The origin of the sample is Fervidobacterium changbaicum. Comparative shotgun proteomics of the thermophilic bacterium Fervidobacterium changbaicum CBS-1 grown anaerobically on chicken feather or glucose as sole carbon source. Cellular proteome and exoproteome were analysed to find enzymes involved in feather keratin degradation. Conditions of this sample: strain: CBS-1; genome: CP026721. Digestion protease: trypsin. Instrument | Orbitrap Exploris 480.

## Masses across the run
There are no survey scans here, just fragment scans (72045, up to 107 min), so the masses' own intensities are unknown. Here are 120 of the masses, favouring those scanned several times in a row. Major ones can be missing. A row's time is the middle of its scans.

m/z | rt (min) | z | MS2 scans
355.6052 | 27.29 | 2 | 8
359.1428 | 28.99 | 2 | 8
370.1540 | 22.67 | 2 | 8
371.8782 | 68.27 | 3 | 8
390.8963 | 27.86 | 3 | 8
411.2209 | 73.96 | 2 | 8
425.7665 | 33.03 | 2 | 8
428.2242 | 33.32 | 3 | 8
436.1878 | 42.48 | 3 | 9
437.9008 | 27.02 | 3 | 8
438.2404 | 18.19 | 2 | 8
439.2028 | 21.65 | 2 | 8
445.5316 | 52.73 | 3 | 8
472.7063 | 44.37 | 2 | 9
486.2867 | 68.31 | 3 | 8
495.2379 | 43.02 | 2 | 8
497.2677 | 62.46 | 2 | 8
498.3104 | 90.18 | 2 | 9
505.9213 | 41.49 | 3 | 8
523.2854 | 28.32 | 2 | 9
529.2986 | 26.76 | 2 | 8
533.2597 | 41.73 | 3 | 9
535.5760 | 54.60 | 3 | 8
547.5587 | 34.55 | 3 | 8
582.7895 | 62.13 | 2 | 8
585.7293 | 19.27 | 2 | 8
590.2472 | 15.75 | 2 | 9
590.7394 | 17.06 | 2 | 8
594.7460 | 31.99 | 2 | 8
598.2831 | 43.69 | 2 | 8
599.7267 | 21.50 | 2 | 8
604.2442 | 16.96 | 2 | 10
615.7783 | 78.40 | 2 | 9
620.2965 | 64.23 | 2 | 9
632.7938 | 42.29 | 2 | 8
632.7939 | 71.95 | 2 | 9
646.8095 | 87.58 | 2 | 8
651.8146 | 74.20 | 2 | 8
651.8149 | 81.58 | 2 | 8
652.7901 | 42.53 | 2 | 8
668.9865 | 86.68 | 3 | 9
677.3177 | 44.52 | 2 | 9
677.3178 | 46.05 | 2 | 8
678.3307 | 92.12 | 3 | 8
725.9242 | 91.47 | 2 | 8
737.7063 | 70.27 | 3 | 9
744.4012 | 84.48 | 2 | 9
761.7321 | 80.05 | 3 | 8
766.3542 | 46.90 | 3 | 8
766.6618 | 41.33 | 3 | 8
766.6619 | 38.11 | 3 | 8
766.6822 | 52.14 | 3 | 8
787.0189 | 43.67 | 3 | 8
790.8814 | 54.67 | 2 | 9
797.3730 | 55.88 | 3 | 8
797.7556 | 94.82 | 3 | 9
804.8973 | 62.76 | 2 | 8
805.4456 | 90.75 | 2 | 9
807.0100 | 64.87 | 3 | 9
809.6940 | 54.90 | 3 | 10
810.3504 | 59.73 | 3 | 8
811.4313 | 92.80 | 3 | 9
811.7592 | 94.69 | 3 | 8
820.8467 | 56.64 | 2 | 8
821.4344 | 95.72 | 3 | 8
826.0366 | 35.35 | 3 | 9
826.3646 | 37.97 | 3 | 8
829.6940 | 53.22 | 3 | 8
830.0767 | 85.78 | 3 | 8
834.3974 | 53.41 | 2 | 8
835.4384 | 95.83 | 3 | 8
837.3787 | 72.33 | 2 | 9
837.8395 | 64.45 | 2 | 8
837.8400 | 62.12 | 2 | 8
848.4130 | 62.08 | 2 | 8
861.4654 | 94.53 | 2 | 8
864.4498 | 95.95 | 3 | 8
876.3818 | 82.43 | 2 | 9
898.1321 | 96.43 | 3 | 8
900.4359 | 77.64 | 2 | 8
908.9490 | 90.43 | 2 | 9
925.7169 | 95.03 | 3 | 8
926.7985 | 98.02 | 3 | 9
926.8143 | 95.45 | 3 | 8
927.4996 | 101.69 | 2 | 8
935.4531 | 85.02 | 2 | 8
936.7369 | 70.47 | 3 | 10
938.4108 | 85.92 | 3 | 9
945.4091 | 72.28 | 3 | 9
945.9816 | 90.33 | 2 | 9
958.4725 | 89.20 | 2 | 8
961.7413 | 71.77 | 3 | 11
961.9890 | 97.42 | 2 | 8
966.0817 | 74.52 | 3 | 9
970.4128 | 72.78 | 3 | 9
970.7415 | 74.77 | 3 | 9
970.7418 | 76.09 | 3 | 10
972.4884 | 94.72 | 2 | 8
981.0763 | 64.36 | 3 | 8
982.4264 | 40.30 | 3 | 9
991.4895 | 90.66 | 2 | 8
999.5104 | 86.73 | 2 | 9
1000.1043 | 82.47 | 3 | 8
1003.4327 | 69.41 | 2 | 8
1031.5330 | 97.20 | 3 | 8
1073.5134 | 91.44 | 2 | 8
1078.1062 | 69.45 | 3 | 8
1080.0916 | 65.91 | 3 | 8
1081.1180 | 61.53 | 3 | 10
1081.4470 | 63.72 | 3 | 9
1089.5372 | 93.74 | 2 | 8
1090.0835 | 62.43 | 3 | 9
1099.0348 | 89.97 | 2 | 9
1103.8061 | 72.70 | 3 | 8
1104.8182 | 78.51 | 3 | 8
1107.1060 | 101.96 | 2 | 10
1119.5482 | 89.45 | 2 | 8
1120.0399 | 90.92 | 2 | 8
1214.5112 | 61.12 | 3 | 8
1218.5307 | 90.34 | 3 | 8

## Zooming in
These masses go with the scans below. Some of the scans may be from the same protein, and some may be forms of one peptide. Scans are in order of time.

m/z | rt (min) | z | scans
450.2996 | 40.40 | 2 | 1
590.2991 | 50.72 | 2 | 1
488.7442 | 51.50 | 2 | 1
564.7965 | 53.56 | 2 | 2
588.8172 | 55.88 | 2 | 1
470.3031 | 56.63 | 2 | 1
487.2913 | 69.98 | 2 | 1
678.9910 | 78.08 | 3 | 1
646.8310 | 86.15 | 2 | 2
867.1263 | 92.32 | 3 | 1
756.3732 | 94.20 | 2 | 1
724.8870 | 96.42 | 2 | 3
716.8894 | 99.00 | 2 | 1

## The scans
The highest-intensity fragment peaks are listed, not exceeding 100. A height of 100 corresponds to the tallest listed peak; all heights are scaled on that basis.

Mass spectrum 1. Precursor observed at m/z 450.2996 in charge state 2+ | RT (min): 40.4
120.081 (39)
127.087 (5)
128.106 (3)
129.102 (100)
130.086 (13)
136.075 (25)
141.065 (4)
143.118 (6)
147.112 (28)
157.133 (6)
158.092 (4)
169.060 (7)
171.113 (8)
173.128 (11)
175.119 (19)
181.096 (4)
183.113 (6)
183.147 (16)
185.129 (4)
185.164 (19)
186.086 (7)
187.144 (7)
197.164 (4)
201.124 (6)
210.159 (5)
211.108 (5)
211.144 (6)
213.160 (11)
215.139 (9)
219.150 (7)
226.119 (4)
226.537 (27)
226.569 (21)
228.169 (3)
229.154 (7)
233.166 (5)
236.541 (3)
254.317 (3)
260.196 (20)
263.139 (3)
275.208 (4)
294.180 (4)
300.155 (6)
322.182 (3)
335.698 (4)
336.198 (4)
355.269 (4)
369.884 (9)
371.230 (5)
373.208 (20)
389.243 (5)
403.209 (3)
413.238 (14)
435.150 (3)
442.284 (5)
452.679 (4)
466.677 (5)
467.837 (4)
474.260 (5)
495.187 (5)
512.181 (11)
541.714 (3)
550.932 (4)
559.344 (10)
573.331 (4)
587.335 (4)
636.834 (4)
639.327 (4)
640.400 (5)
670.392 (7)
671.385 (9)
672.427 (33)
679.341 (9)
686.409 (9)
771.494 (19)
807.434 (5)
Matches:
1. KVLGIEIK 0.99
Source protein: Phenylalanine--tRNA ligase beta subunit (pheT, A0ABX5QRP1)
What each peak is: 147.112 (y1 +K) | 260.196 (y2 +I) | 559.344 (y5 +GIE) | 672.427 (y6 +L) | 771.494 (y7 +V) | 228.169 (b2 +KV) | 640.400 (b6) | 129.102 (y1-H2O) | 130.086 (y1-NH3) | 371.230 (y3-H2O) | 210.159 (b2-H2O) | 211.144 (b2-NH3) | 300.155 (internal-GIE) | 413.238 (internal-LGIE)

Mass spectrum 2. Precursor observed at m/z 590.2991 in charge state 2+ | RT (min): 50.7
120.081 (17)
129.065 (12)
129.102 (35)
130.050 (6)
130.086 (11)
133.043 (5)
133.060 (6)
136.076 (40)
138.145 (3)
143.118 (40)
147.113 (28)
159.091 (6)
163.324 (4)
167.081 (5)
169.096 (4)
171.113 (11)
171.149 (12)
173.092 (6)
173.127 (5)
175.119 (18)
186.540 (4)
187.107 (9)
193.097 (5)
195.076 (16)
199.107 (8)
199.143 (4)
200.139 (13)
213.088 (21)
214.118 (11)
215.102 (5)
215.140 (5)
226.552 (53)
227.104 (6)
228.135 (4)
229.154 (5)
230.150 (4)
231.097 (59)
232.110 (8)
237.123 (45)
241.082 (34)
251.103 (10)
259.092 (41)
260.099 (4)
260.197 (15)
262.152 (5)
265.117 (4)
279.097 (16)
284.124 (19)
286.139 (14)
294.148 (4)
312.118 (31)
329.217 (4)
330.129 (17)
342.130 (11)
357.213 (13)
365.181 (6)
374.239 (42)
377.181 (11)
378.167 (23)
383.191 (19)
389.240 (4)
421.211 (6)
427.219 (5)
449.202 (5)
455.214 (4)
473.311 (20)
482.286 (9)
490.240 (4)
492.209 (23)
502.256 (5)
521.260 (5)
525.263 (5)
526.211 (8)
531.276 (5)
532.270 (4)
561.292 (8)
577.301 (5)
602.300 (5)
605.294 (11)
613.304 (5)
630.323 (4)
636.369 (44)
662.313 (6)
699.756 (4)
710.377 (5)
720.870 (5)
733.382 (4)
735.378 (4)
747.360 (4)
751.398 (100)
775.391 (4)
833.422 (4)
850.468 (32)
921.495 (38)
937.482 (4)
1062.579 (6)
Matches:
1. EEAVDYVNIK 0.99
Source protein: Dipeptide epimerase (CBS1_07575, A0ABX5QT33)
What each peak is: 147.113 (y1 +K) | 260.197 (y2 +I) | 374.239 (y3 +N) | 473.311 (y4 +V) | 636.369 (y5 +Y) | 751.398 (y6 +D) | 850.468 (y7 +V) | 921.495 (y8 +A) | 259.092 (b2 +EE) | 330.129 (b3 +A) | 129.102 (y1-H2O) | 130.086 (y1-NH3) | 357.213 (y3-NH3) | 733.382 (y6-H2O) | 241.082 (b2-H2O) | 312.118 (b3-H2O) | 526.211 (b5-H2O) | 231.097 (a2) | 143.118 (internal-AV-CO) | 171.113 (internal-AV) | 187.107 (internal-VD-CO) | 200.139 (internal-NI-CO) | 214.118 (internal-VN) | 215.102 (internal-VD) | 228.135 (internal-NI) | 251.103 (internal-DY-CO) | 279.097 (internal-DY) | 286.139 (internal-AVD) | 377.181 (internal-YVN) | 378.167 (internal-VDY) | 449.202 (internal-AVDY) | 492.209 (internal-DYVN) | 136.076 (imm. Y)

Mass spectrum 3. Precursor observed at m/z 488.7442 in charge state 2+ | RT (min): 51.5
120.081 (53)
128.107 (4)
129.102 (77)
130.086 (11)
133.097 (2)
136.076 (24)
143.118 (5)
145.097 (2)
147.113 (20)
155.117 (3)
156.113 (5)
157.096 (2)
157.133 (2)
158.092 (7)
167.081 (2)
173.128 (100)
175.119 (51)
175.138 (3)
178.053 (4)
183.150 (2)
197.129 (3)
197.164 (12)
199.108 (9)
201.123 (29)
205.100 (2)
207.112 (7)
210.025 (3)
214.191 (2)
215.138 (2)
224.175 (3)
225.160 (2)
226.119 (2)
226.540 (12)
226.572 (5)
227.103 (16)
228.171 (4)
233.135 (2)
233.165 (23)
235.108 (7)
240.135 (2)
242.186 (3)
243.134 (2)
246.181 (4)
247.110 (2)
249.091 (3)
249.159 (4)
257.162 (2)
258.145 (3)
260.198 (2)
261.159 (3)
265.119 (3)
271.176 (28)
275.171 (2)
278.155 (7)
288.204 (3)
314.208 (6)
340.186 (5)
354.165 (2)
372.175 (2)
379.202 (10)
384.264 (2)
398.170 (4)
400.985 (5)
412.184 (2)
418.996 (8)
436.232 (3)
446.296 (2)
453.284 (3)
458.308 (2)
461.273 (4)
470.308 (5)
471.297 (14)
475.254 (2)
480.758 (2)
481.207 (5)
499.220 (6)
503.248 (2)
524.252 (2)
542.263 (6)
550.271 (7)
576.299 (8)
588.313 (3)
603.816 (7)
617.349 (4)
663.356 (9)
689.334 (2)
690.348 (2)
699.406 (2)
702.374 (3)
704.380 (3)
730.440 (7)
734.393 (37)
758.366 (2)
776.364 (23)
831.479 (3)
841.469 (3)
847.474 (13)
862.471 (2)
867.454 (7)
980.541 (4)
Matches:
1. TVSFYTMK 0.99
Source protein: Phenylalanine--tRNA ligase beta subunit (pheT, A0ABX5QRP1)
What each peak is: 147.113 (y1 +K) | 278.155 (y2 +M) | 379.202 (y3 +T) | 542.263 (y4 +Y) | 689.334 (y5 +F) | 776.364 (y6 +S) | 201.123 (b2 +TV) | 129.102 (y1-H2O) | 130.086 (y1-NH3) | 524.252 (y4-H2O) | 173.128 (a2) | 398.170 (internal-SFY) | 412.184 (internal-FYT) | 499.220 (internal-SFYT) | 120.081 (imm. F) | 136.076 (imm. Y)
Looks chimeric with: KIAINGFGR, 2+, precursor 488.29. Ions: 175.119 (y1) | 242.186 (b2) | 436.232 (y4) | 550.271 (y5) | 663.356 (y6) | 734.393 (y7) | 847.474 (y8)

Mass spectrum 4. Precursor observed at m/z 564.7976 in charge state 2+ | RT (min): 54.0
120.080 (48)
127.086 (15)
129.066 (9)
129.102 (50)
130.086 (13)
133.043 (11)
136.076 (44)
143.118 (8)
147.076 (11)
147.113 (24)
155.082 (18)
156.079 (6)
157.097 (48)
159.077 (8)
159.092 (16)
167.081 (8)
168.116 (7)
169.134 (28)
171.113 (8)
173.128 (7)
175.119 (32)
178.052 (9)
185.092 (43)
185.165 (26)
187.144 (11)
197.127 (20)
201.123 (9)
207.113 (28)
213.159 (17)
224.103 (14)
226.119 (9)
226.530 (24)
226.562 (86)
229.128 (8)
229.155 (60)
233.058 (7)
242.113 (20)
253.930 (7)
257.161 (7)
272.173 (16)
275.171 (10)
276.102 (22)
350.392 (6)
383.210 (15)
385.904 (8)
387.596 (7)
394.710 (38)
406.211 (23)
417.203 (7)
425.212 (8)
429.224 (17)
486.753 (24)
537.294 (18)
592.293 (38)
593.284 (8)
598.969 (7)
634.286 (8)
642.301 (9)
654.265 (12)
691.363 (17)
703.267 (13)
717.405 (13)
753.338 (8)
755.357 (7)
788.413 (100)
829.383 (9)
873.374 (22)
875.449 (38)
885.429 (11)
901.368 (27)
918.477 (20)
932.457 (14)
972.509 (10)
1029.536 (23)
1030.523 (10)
Matches:
1. VGPSPVWMQK 0.99
Source protein: Phenylalanine--tRNA ligase beta subunit (pheT, A0ABX5QRP1)
What each peak is: 147.113 (y1 +K) | 275.171 (y2 +Q) | 406.211 (y3 +M) | 592.293 (y4 +W) | 691.363 (y5 +V) | 788.413 (y6 +P) | 394.710 (y6++) | 875.449 (y7 +S) | 972.509 (y8 +P) | 486.753 (y8++) | 1029.536 (y9 +G) | 157.097 (b2 +VG) | 537.294 (b6) | 130.086 (y1-NH3) | 257.161 (y2-H2O) | 429.224 (y7-H2O++) | 129.102 (a2) | 224.103 (internal-GPS-H2O) | 242.113 (internal-GPS) | 383.210 (internal-PVW) | 159.092 (imm. W)

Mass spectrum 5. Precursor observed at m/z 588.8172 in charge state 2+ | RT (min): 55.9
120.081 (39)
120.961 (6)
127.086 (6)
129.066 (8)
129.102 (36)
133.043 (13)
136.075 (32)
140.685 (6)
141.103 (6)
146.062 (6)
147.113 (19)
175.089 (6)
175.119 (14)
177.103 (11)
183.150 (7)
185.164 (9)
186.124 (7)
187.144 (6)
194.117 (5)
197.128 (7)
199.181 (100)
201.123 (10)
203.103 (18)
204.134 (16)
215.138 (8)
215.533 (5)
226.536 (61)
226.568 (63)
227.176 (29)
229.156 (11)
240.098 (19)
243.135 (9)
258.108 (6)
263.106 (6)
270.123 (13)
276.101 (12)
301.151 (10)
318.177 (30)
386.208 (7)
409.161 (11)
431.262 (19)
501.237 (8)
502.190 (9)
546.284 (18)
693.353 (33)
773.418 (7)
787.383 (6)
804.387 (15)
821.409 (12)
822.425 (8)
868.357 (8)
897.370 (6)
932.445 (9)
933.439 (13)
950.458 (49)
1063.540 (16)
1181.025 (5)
Matches:
1. IIEQFDINGK 0.99
Source protein: Phenylalanine--tRNA ligase beta subunit (pheT, A0ABX5QRP1)
What each peak is: 147.113 (y1 +K) | 204.134 (y2 +G) | 318.177 (y3 +N) | 431.262 (y4 +I) | 546.284 (y5 +D) | 693.353 (y6 +F) | 821.409 (y7 +Q) | 950.458 (y8 +E) | 1063.540 (y9 +I) | 227.176 (b2 +II) | 129.102 (y1-H2O) | 186.124 (y2-H2O) | 301.151 (y3-NH3) | 804.387 (y7-NH3) | 932.445 (y8-H2O) | 933.439 (y8-NH3) | 199.181 (a2) | 215.138 (internal-IE-CO) | 240.098 (internal-EQ-H2O) | 243.135 (internal-IE) | 258.108 (internal-EQ) | 120.081 (imm. F)

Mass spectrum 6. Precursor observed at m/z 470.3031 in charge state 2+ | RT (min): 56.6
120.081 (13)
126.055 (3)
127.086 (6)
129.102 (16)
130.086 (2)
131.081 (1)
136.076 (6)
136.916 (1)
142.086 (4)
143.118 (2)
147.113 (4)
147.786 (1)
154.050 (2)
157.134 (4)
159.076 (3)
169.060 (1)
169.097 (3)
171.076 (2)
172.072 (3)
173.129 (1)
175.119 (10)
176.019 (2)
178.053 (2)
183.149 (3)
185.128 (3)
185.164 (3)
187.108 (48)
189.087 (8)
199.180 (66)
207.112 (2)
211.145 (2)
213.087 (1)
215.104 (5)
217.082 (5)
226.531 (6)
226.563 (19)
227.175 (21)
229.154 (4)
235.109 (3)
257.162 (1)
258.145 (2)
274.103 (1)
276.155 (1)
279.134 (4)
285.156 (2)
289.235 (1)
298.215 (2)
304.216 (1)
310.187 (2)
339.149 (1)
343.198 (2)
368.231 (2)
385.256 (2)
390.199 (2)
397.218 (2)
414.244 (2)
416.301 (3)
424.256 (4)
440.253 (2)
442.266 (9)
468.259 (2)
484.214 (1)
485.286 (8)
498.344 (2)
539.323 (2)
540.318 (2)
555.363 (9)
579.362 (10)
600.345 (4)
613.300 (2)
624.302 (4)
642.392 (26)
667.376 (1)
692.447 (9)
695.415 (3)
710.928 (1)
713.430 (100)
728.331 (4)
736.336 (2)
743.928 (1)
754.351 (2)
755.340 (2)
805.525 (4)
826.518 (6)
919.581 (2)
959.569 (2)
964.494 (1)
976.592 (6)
Matches:
1. LIASGLRPI 0.50
2. LIASGIRPI 0.50
Mass alone cannot separate the I and L versions.
Source protein: Phenylalanine--tRNA ligase beta subunit (pheT, A0ABX5QRP1)
What each peak is (first sequence): 229.154 (y2 +PI) | 385.256 (y3 +R) | 498.344 (y4 +L) | 555.363 (y5 +G) | 642.392 (y6 +S) | 713.430 (y7 +A) | 826.518 (y8 +I) | 227.175 (b2 +LI) | 298.215 (b3 +A) | 442.266 (b5 +SG) | 211.145 (y2-H2O) | 368.231 (y3-NH3) | 695.415 (y7-H2O) | 424.256 (b5-H2O) | 199.180 (a2) | 131.081 (internal-AS-CO) | 157.134 (internal-IA-CO) | 159.076 (internal-AS) | 185.128 (internal-IA) | 258.145 (internal-SGL) | 414.244 (internal-SGLR)

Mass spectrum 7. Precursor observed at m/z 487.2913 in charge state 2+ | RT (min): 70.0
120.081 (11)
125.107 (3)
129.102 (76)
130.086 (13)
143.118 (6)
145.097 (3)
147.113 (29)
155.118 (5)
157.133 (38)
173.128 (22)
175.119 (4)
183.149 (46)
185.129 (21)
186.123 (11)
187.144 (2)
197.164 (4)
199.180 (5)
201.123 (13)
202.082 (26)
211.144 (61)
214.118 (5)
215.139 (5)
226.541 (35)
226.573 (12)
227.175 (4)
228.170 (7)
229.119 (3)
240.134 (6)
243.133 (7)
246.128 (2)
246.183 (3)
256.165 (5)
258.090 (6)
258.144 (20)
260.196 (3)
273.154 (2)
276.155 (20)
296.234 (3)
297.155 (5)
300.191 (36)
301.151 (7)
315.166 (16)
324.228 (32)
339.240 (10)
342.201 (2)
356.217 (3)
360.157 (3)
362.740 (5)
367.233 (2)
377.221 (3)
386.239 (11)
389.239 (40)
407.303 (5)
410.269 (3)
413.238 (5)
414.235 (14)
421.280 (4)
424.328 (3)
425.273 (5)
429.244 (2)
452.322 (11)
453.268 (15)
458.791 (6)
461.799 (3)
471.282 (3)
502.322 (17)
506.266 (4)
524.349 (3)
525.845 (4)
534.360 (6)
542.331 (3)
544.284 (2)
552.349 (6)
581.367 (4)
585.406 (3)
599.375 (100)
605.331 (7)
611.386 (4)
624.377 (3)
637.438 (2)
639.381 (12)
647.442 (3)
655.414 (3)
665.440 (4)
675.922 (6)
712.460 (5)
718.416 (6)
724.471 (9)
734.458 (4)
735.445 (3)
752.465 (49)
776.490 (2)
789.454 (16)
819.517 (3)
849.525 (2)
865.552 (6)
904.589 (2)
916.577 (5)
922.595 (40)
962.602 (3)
Matches:
1. ALAIVEMVK 0.90
Source protein: Dipeptide epimerase (CBS1_07575, A0ABX5QT33)
What each peak is: 147.113 (y1 +K) | 246.183 (y2 +V) | 377.221 (y3 +M) | 506.266 (y4 +E) | 605.331 (y5 +V) | 718.416 (y6 +I) | 789.454 (y7 +A) | 185.129 (b2 +AL) | 256.165 (b3 +A) | 129.102 (y1-H2O) | 130.086 (y1-NH3) | 157.133 (a2) | 228.170 (a3)

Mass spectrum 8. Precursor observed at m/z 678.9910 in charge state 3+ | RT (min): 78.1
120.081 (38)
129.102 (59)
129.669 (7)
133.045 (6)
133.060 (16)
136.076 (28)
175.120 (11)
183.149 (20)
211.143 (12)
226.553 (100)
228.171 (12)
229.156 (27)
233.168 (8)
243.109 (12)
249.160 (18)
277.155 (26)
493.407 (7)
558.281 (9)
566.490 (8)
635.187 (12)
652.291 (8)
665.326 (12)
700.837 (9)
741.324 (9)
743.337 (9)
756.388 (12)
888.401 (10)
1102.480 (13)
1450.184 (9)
Matches: unassigned

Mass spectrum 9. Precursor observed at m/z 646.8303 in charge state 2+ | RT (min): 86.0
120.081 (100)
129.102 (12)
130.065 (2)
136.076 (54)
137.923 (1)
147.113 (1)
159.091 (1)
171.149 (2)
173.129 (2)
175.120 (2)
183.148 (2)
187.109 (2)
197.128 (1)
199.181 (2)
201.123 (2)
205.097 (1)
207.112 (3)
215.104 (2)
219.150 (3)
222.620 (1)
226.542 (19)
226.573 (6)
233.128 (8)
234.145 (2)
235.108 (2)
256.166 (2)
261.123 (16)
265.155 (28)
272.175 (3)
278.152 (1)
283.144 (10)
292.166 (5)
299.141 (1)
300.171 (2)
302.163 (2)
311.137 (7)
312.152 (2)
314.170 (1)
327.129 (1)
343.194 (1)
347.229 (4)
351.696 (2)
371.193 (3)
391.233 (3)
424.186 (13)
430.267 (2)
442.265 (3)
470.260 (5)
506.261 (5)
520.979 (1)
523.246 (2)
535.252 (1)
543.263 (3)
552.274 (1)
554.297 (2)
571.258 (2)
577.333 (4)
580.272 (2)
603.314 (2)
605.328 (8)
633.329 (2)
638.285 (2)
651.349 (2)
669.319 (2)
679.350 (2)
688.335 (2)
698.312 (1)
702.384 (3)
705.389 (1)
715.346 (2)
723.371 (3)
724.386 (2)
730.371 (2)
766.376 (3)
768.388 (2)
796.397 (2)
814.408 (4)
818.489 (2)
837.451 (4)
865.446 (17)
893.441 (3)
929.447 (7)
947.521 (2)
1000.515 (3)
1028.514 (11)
Matches:
1. YKVDVPYYFV 0.98
Source protein: Dipeptide epimerase (CBS1_07575, A0ABX5QT33)
What each peak is: 265.155 (y2 +FV) | 688.335 (y5 +PYY) | 292.166 (b2 +YK) | 391.233 (b3 +V) | 506.261 (b4 +D) | 605.328 (b5 +V) | 702.384 (b6 +P) | 351.696 (b6++) | 865.446 (b7 +Y) | 1028.514 (b8 +Y) | 577.333 (a5) | 837.451 (a7) | 1000.515 (a8) | 187.109 (internal-VD-CO) | 197.128 (internal-VP) | 215.104 (internal-VD) | 233.128 (internal-PY-CO) | 261.123 (internal-PY) | 283.144 (internal-YF-CO) | 311.137 (internal-YF) | 314.170 (internal-VDV) | 424.186 (internal-PYY) | 442.265 (internal-KVDV) | 571.258 (internal-PYYF) | 120.081 (imm. F) | 136.076 (imm. Y)

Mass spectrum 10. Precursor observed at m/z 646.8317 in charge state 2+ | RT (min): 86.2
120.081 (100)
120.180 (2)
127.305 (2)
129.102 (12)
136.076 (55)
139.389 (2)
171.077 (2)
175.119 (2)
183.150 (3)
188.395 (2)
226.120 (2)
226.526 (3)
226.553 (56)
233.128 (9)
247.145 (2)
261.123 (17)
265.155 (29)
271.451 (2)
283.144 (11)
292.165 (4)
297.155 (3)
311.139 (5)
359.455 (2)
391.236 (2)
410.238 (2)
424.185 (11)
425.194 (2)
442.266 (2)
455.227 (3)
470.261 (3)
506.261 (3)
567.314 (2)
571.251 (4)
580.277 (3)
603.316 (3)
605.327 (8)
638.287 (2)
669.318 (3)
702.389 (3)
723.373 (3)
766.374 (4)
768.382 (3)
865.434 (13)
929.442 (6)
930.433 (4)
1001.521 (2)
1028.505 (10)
Same precursor as scan 9 and at about the same time. The peaks in common include that scan's b2, b3, b4, b5, b6, b7, b8 and y2.
Matches:
1. YKVDVPYYFV 0.99
Source protein: Dipeptide epimerase (CBS1_07575, A0ABX5QT33)
What each peak is: 265.155 (y2 +FV) | 292.165 (b2 +YK) | 391.236 (b3 +V) | 506.261 (b4 +D) | 605.327 (b5 +V) | 702.389 (b6 +P) | 865.434 (b7 +Y) | 1028.505 (b8 +Y) | 247.145 (y2-H2O) | 233.128 (internal-PY-CO) | 261.123 (internal-PY) | 283.144 (internal-YF-CO) | 311.139 (internal-YF) | 424.185 (internal-PYY) | 442.266 (internal-KVDV) | 571.251 (internal-PYYF) | 120.081 (imm. F) | 136.076 (imm. Y)

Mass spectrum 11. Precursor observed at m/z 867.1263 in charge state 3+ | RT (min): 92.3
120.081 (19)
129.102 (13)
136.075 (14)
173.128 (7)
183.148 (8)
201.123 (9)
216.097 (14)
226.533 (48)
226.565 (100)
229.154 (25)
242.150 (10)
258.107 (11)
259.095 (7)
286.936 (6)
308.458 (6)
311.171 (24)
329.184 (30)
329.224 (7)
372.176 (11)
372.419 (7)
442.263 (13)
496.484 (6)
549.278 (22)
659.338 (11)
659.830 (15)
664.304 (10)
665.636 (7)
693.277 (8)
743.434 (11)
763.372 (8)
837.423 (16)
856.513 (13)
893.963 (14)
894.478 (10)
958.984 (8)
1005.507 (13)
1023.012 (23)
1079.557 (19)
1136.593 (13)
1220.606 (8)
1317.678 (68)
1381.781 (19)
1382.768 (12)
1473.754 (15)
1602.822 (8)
Matches:
1. LSQLIEELAEGVPSKEIVDNYPR 0.99
Source protein: Phenylalanine--tRNA ligase beta subunit (pheT, A0ABX5QRP1)
What each peak is: 549.278 (y4) | 664.304 (y5 +D) | 763.372 (y6 +V) | 1005.507 (y8 +EI) | 1220.606 (y10 +SK) | 1317.678 (y11 +P) | 659.338 (y11++) | 1473.754 (y13 +GV) | 1602.822 (y14 +E) | 837.423 (y15++ +A) | 893.963 (y16++ +L) | 1023.012 (y18++ +EE) | 1079.557 (y19++ +I) | 201.123 (b2 +LS) | 329.184 (b3 +Q) | 442.263 (b4 +L) | 311.171 (b3-H2O) | 173.128 (a2) | 216.097 (internal-SQ) | 242.150 (internal-QL) | 258.107 (internal-AEG) | 372.176 (internal-IEE) | 136.075 (imm. Y)

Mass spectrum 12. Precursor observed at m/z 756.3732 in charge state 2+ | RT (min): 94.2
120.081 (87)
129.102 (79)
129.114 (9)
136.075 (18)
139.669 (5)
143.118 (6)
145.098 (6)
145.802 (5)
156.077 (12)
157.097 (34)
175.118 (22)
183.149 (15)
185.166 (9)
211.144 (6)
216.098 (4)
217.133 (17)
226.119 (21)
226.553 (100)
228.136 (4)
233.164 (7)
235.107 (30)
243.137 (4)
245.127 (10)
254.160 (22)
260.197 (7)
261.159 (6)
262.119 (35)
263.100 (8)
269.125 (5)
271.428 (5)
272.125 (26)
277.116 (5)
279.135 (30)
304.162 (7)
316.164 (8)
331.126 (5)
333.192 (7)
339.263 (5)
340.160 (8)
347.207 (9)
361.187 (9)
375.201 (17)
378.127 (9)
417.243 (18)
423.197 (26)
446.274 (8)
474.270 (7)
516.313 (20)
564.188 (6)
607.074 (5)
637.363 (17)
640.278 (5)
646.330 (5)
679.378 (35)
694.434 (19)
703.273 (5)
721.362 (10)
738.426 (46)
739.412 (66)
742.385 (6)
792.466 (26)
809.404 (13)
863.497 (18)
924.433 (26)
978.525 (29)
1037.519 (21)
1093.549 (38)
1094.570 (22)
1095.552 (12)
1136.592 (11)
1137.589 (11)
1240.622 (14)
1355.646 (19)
Matches:
1. GVDFDDALYVIER 0.99
Source protein: Phenylalanine--tRNA ligase beta subunit (pheT, A0ABX5QRP1)
What each peak is: 175.118 (y1 +R) | 304.162 (y2 +E) | 417.243 (y3 +I) | 516.313 (y4 +V) | 679.378 (y5 +Y) | 792.466 (y6 +L) | 863.497 (y7 +A) | 978.525 (y8 +D) | 1093.549 (y9 +D) | 1240.622 (y10 +F) | 1355.646 (y11 +D) | 157.097 (b2 +GV) | 272.125 (b3 +D) | 129.102 (a2) | 378.127 (internal-DFD) | 120.081 (imm. F) | 129.114 (imm. R) | 136.075 (imm. Y)

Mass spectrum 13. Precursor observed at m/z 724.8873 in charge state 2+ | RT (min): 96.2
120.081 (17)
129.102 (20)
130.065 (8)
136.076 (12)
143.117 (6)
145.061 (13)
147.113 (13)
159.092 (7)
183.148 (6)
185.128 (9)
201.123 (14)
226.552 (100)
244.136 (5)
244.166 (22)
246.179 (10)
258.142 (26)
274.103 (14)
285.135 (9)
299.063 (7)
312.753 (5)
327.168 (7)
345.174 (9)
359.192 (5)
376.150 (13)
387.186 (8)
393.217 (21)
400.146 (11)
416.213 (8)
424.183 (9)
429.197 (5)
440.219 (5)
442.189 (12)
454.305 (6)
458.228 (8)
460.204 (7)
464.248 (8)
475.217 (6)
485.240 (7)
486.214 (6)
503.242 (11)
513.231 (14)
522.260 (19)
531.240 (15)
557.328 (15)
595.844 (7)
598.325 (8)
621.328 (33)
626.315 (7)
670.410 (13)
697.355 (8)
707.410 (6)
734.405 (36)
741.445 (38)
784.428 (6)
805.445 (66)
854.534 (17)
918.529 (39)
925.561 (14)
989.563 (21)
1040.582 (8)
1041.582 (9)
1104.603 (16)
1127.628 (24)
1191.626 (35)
Matches:
1. SGISDALAIVEM(ox)VK 0.99
Source protein: Dipeptide epimerase (CBS1_07575, A0ABX5QT33)
What each peak is: 147.113 (y1 +K) | 246.179 (y2 +V) | 393.217 (y3 +M(ox)) | 522.260 (y4 +E) | 621.328 (y5 +V) | 734.405 (y6 +I) | 805.445 (y7 +A) | 918.529 (y8 +L) | 989.563 (y9 +A) | 1104.603 (y10 +D) | 1191.626 (y11 +S) | 145.061 (b2 +SG) | 258.142 (b3 +I) | 345.174 (b4 +S) | 460.204 (b5 +D) | 531.240 (b6 +A) | 129.102 (y1-H2O) | 557.328 (y5-CH4SO) | 670.410 (y6-CH4SO) | 741.445 (y7-CH4SO) | 854.534 (y8-CH4SO) | 1127.628 (y11-CH4SO) | 327.168 (b4-H2O) | 442.189 (b5-H2O) | 513.231 (b6-H2O) | 626.315 (b7-H2O) | 697.355 (b8-H2O) | 503.242 (a6) | 185.128 (internal-AL) | 201.123 (internal-IS) | 274.103 (internal-SDA) | 387.186 (internal-ISDA)

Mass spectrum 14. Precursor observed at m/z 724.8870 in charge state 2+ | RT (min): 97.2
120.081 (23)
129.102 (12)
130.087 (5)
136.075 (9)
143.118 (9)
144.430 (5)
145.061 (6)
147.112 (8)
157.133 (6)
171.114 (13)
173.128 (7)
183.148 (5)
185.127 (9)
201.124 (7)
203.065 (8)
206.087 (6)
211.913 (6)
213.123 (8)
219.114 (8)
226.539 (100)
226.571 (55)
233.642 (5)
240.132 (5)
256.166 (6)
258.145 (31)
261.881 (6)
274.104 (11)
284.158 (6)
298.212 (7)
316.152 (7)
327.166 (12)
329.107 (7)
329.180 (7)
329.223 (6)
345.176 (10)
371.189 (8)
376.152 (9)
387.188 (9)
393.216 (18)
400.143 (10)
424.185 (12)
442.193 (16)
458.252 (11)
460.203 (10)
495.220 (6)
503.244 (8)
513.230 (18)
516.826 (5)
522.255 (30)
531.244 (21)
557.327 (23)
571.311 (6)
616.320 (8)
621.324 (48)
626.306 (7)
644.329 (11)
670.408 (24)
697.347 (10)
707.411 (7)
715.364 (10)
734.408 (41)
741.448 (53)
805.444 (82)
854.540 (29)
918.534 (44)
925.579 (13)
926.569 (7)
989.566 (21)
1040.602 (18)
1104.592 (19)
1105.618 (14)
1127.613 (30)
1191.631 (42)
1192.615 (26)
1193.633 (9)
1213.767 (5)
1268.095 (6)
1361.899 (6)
Same precursor as scan 13. The peaks in common include scan 13's y4, y5, y6, y7, y8, y9, y10 and y11.
Matches:
1. SGISDALAIVEM(ox)VK 0.99
Source protein: Dipeptide epimerase (CBS1_07575, A0ABX5QT33)
What each peak is: 147.112 (y1 +K) | 393.216 (y3 +M(ox)V) | 522.255 (y4 +E) | 621.324 (y5 +V) | 734.408 (y6 +I) | 805.444 (y7 +A) | 918.534 (y8 +L) | 989.566 (y9 +A) | 1104.592 (y10 +D) | 1191.631 (y11 +S) | 145.061 (b2 +SG) | 258.145 (b3 +I) | 345.176 (b4 +S) | 460.203 (b5 +D) | 531.244 (b6 +A) | 644.329 (b7 +L) | 715.364 (b8 +A) | 129.102 (y1-H2O) | 130.087 (y1-NH3) | 557.327 (y5-CH4SO) | 670.408 (y6-CH4SO) | 741.448 (y7-CH4SO) | 1040.602 (y10-CH4SO) | 240.132 (b3-H2O) | 327.166 (b4-H2O) | 442.193 (b5-H2O) | 513.230 (b6-H2O) | 626.306 (b7-H2O) | 697.347 (b8-H2O) | 503.244 (a6) | 143.118 (internal-GI-CO) | 157.133 (internal-AL-CO) | 171.114 (internal-GI) | 173.128 (internal-IS-CO) | 185.127 (internal-AL) | 201.124 (internal-IS) | 203.065 (internal-SD) | 256.166 (internal-ALA) | 274.104 (internal-SDA) | 298.212 (internal-LAI) | 316.152 (internal-ISD) | 371.189 (internal-DALA) | 376.152 (internal-VEM(ox)) | 387.188 (internal-ISDA)

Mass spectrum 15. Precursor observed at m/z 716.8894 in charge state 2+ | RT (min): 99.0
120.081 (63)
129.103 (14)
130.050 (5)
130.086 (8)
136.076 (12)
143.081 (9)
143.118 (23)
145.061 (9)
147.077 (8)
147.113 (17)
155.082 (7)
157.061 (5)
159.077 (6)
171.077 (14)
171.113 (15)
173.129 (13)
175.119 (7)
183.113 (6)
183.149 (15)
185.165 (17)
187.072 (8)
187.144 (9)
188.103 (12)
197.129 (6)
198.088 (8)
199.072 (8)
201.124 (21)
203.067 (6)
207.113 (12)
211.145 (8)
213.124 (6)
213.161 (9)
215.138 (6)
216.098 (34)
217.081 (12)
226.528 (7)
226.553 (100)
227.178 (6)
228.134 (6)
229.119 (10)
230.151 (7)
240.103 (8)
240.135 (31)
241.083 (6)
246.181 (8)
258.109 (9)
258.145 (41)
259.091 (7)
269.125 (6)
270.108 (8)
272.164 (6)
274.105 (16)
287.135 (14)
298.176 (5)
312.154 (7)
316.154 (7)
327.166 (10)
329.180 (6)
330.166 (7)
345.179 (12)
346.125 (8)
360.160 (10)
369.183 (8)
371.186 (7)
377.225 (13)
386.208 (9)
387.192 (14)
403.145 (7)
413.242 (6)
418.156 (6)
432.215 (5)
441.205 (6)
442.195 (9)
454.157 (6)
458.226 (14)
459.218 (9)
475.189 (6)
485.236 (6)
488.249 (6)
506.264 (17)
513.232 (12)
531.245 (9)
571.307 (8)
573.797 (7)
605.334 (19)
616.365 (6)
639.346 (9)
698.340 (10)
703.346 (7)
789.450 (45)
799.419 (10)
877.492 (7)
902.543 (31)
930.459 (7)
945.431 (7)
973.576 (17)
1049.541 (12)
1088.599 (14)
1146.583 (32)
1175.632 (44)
Compared with scan 14, the neutral mass is about 16.00 Da lighter. Shared peaks include that scan's b2, b3, b4, b6 and y1. Moved by the same mass: that scan's y3 to 377.225, y4 to 506.264, y5 to 605.334, y7 to 789.450, y8 to 902.543.
Matches:
1. SGISDALAIVEMVK 0.99
Source protein: Dipeptide epimerase (CBS1_07575, A0ABX5QT33)
What each peak is: 147.113 (y1 +K) | 246.181 (y2 +V) | 377.225 (y3 +M) | 506.264 (y4 +E) | 605.334 (y5 +V) | 789.450 (y7 +AI) | 902.543 (y8 +L) | 973.576 (y9 +A) | 1088.599 (y10 +D) | 1175.632 (y11 +S) | 145.061 (b2 +SG) | 258.145 (b3 +I) | 345.179 (b4 +S) | 531.245 (b6 +DA) | 129.103 (y1-H2O) | 130.086 (y1-NH3) | 488.249 (y4-H2O) | 240.135 (b3-H2O) | 327.166 (b4-H2O) | 442.195 (b5-H2O) | 513.232 (b6-H2O) | 230.151 (a3) | 274.105 (internal-SDA) | 360.160 (internal-VEM) | 413.242 (internal-AIVE)

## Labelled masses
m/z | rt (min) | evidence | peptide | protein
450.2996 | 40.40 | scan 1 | KVLGIEIK | pheT
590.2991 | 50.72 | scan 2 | EEAVDYVNIK | Dipeptide epimerase (A0ABX5QT33)
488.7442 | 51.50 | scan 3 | TVSFYTMK | pheT
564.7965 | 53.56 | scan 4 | VGPSPVWMQK | pheT
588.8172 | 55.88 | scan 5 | IIEQFDINGK | pheT
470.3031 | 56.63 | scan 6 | LIASGLRPI (I or L uncertain) | pheT
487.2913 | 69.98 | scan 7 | ALAIVEMVK | Dipeptide epimerase (A0ABX5QT33)
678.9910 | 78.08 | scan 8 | no label | -
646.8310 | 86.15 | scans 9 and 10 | YKVDVPYYFV | Dipeptide epimerase (A0ABX5QT33)
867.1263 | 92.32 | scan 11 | LSQLIEELAEGVPSKEIVDNYPR | pheT
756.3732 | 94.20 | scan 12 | GVDFDDALYVIER | pheT
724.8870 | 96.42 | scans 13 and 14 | SGISDALAIVEM(ox)VK | Dipeptide epimerase (A0ABX5QT33)
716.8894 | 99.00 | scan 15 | SGISDALAIVEMVK | Dipeptide epimerase (A0ABX5QT33)

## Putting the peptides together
- Scans 1, 3, 4, 5, 6, 11 and 12: 7 peptides of Phenylalanine--tRNA ligase beta subunit (pheT, A0ABX5QRP1). These scans cover residues 222-231, 233-241, 358-393, 409-416, 513-522 and 600-607 of its 780 residues.
- Scans 2, 7, 9, 10, 13, 14 and 15: 4 peptides of Dipeptide epimerase (CBS1_07575, A0ABX5QT33). These scans cover residues 256-265, 269-282 and 333-342 of its 342 residues.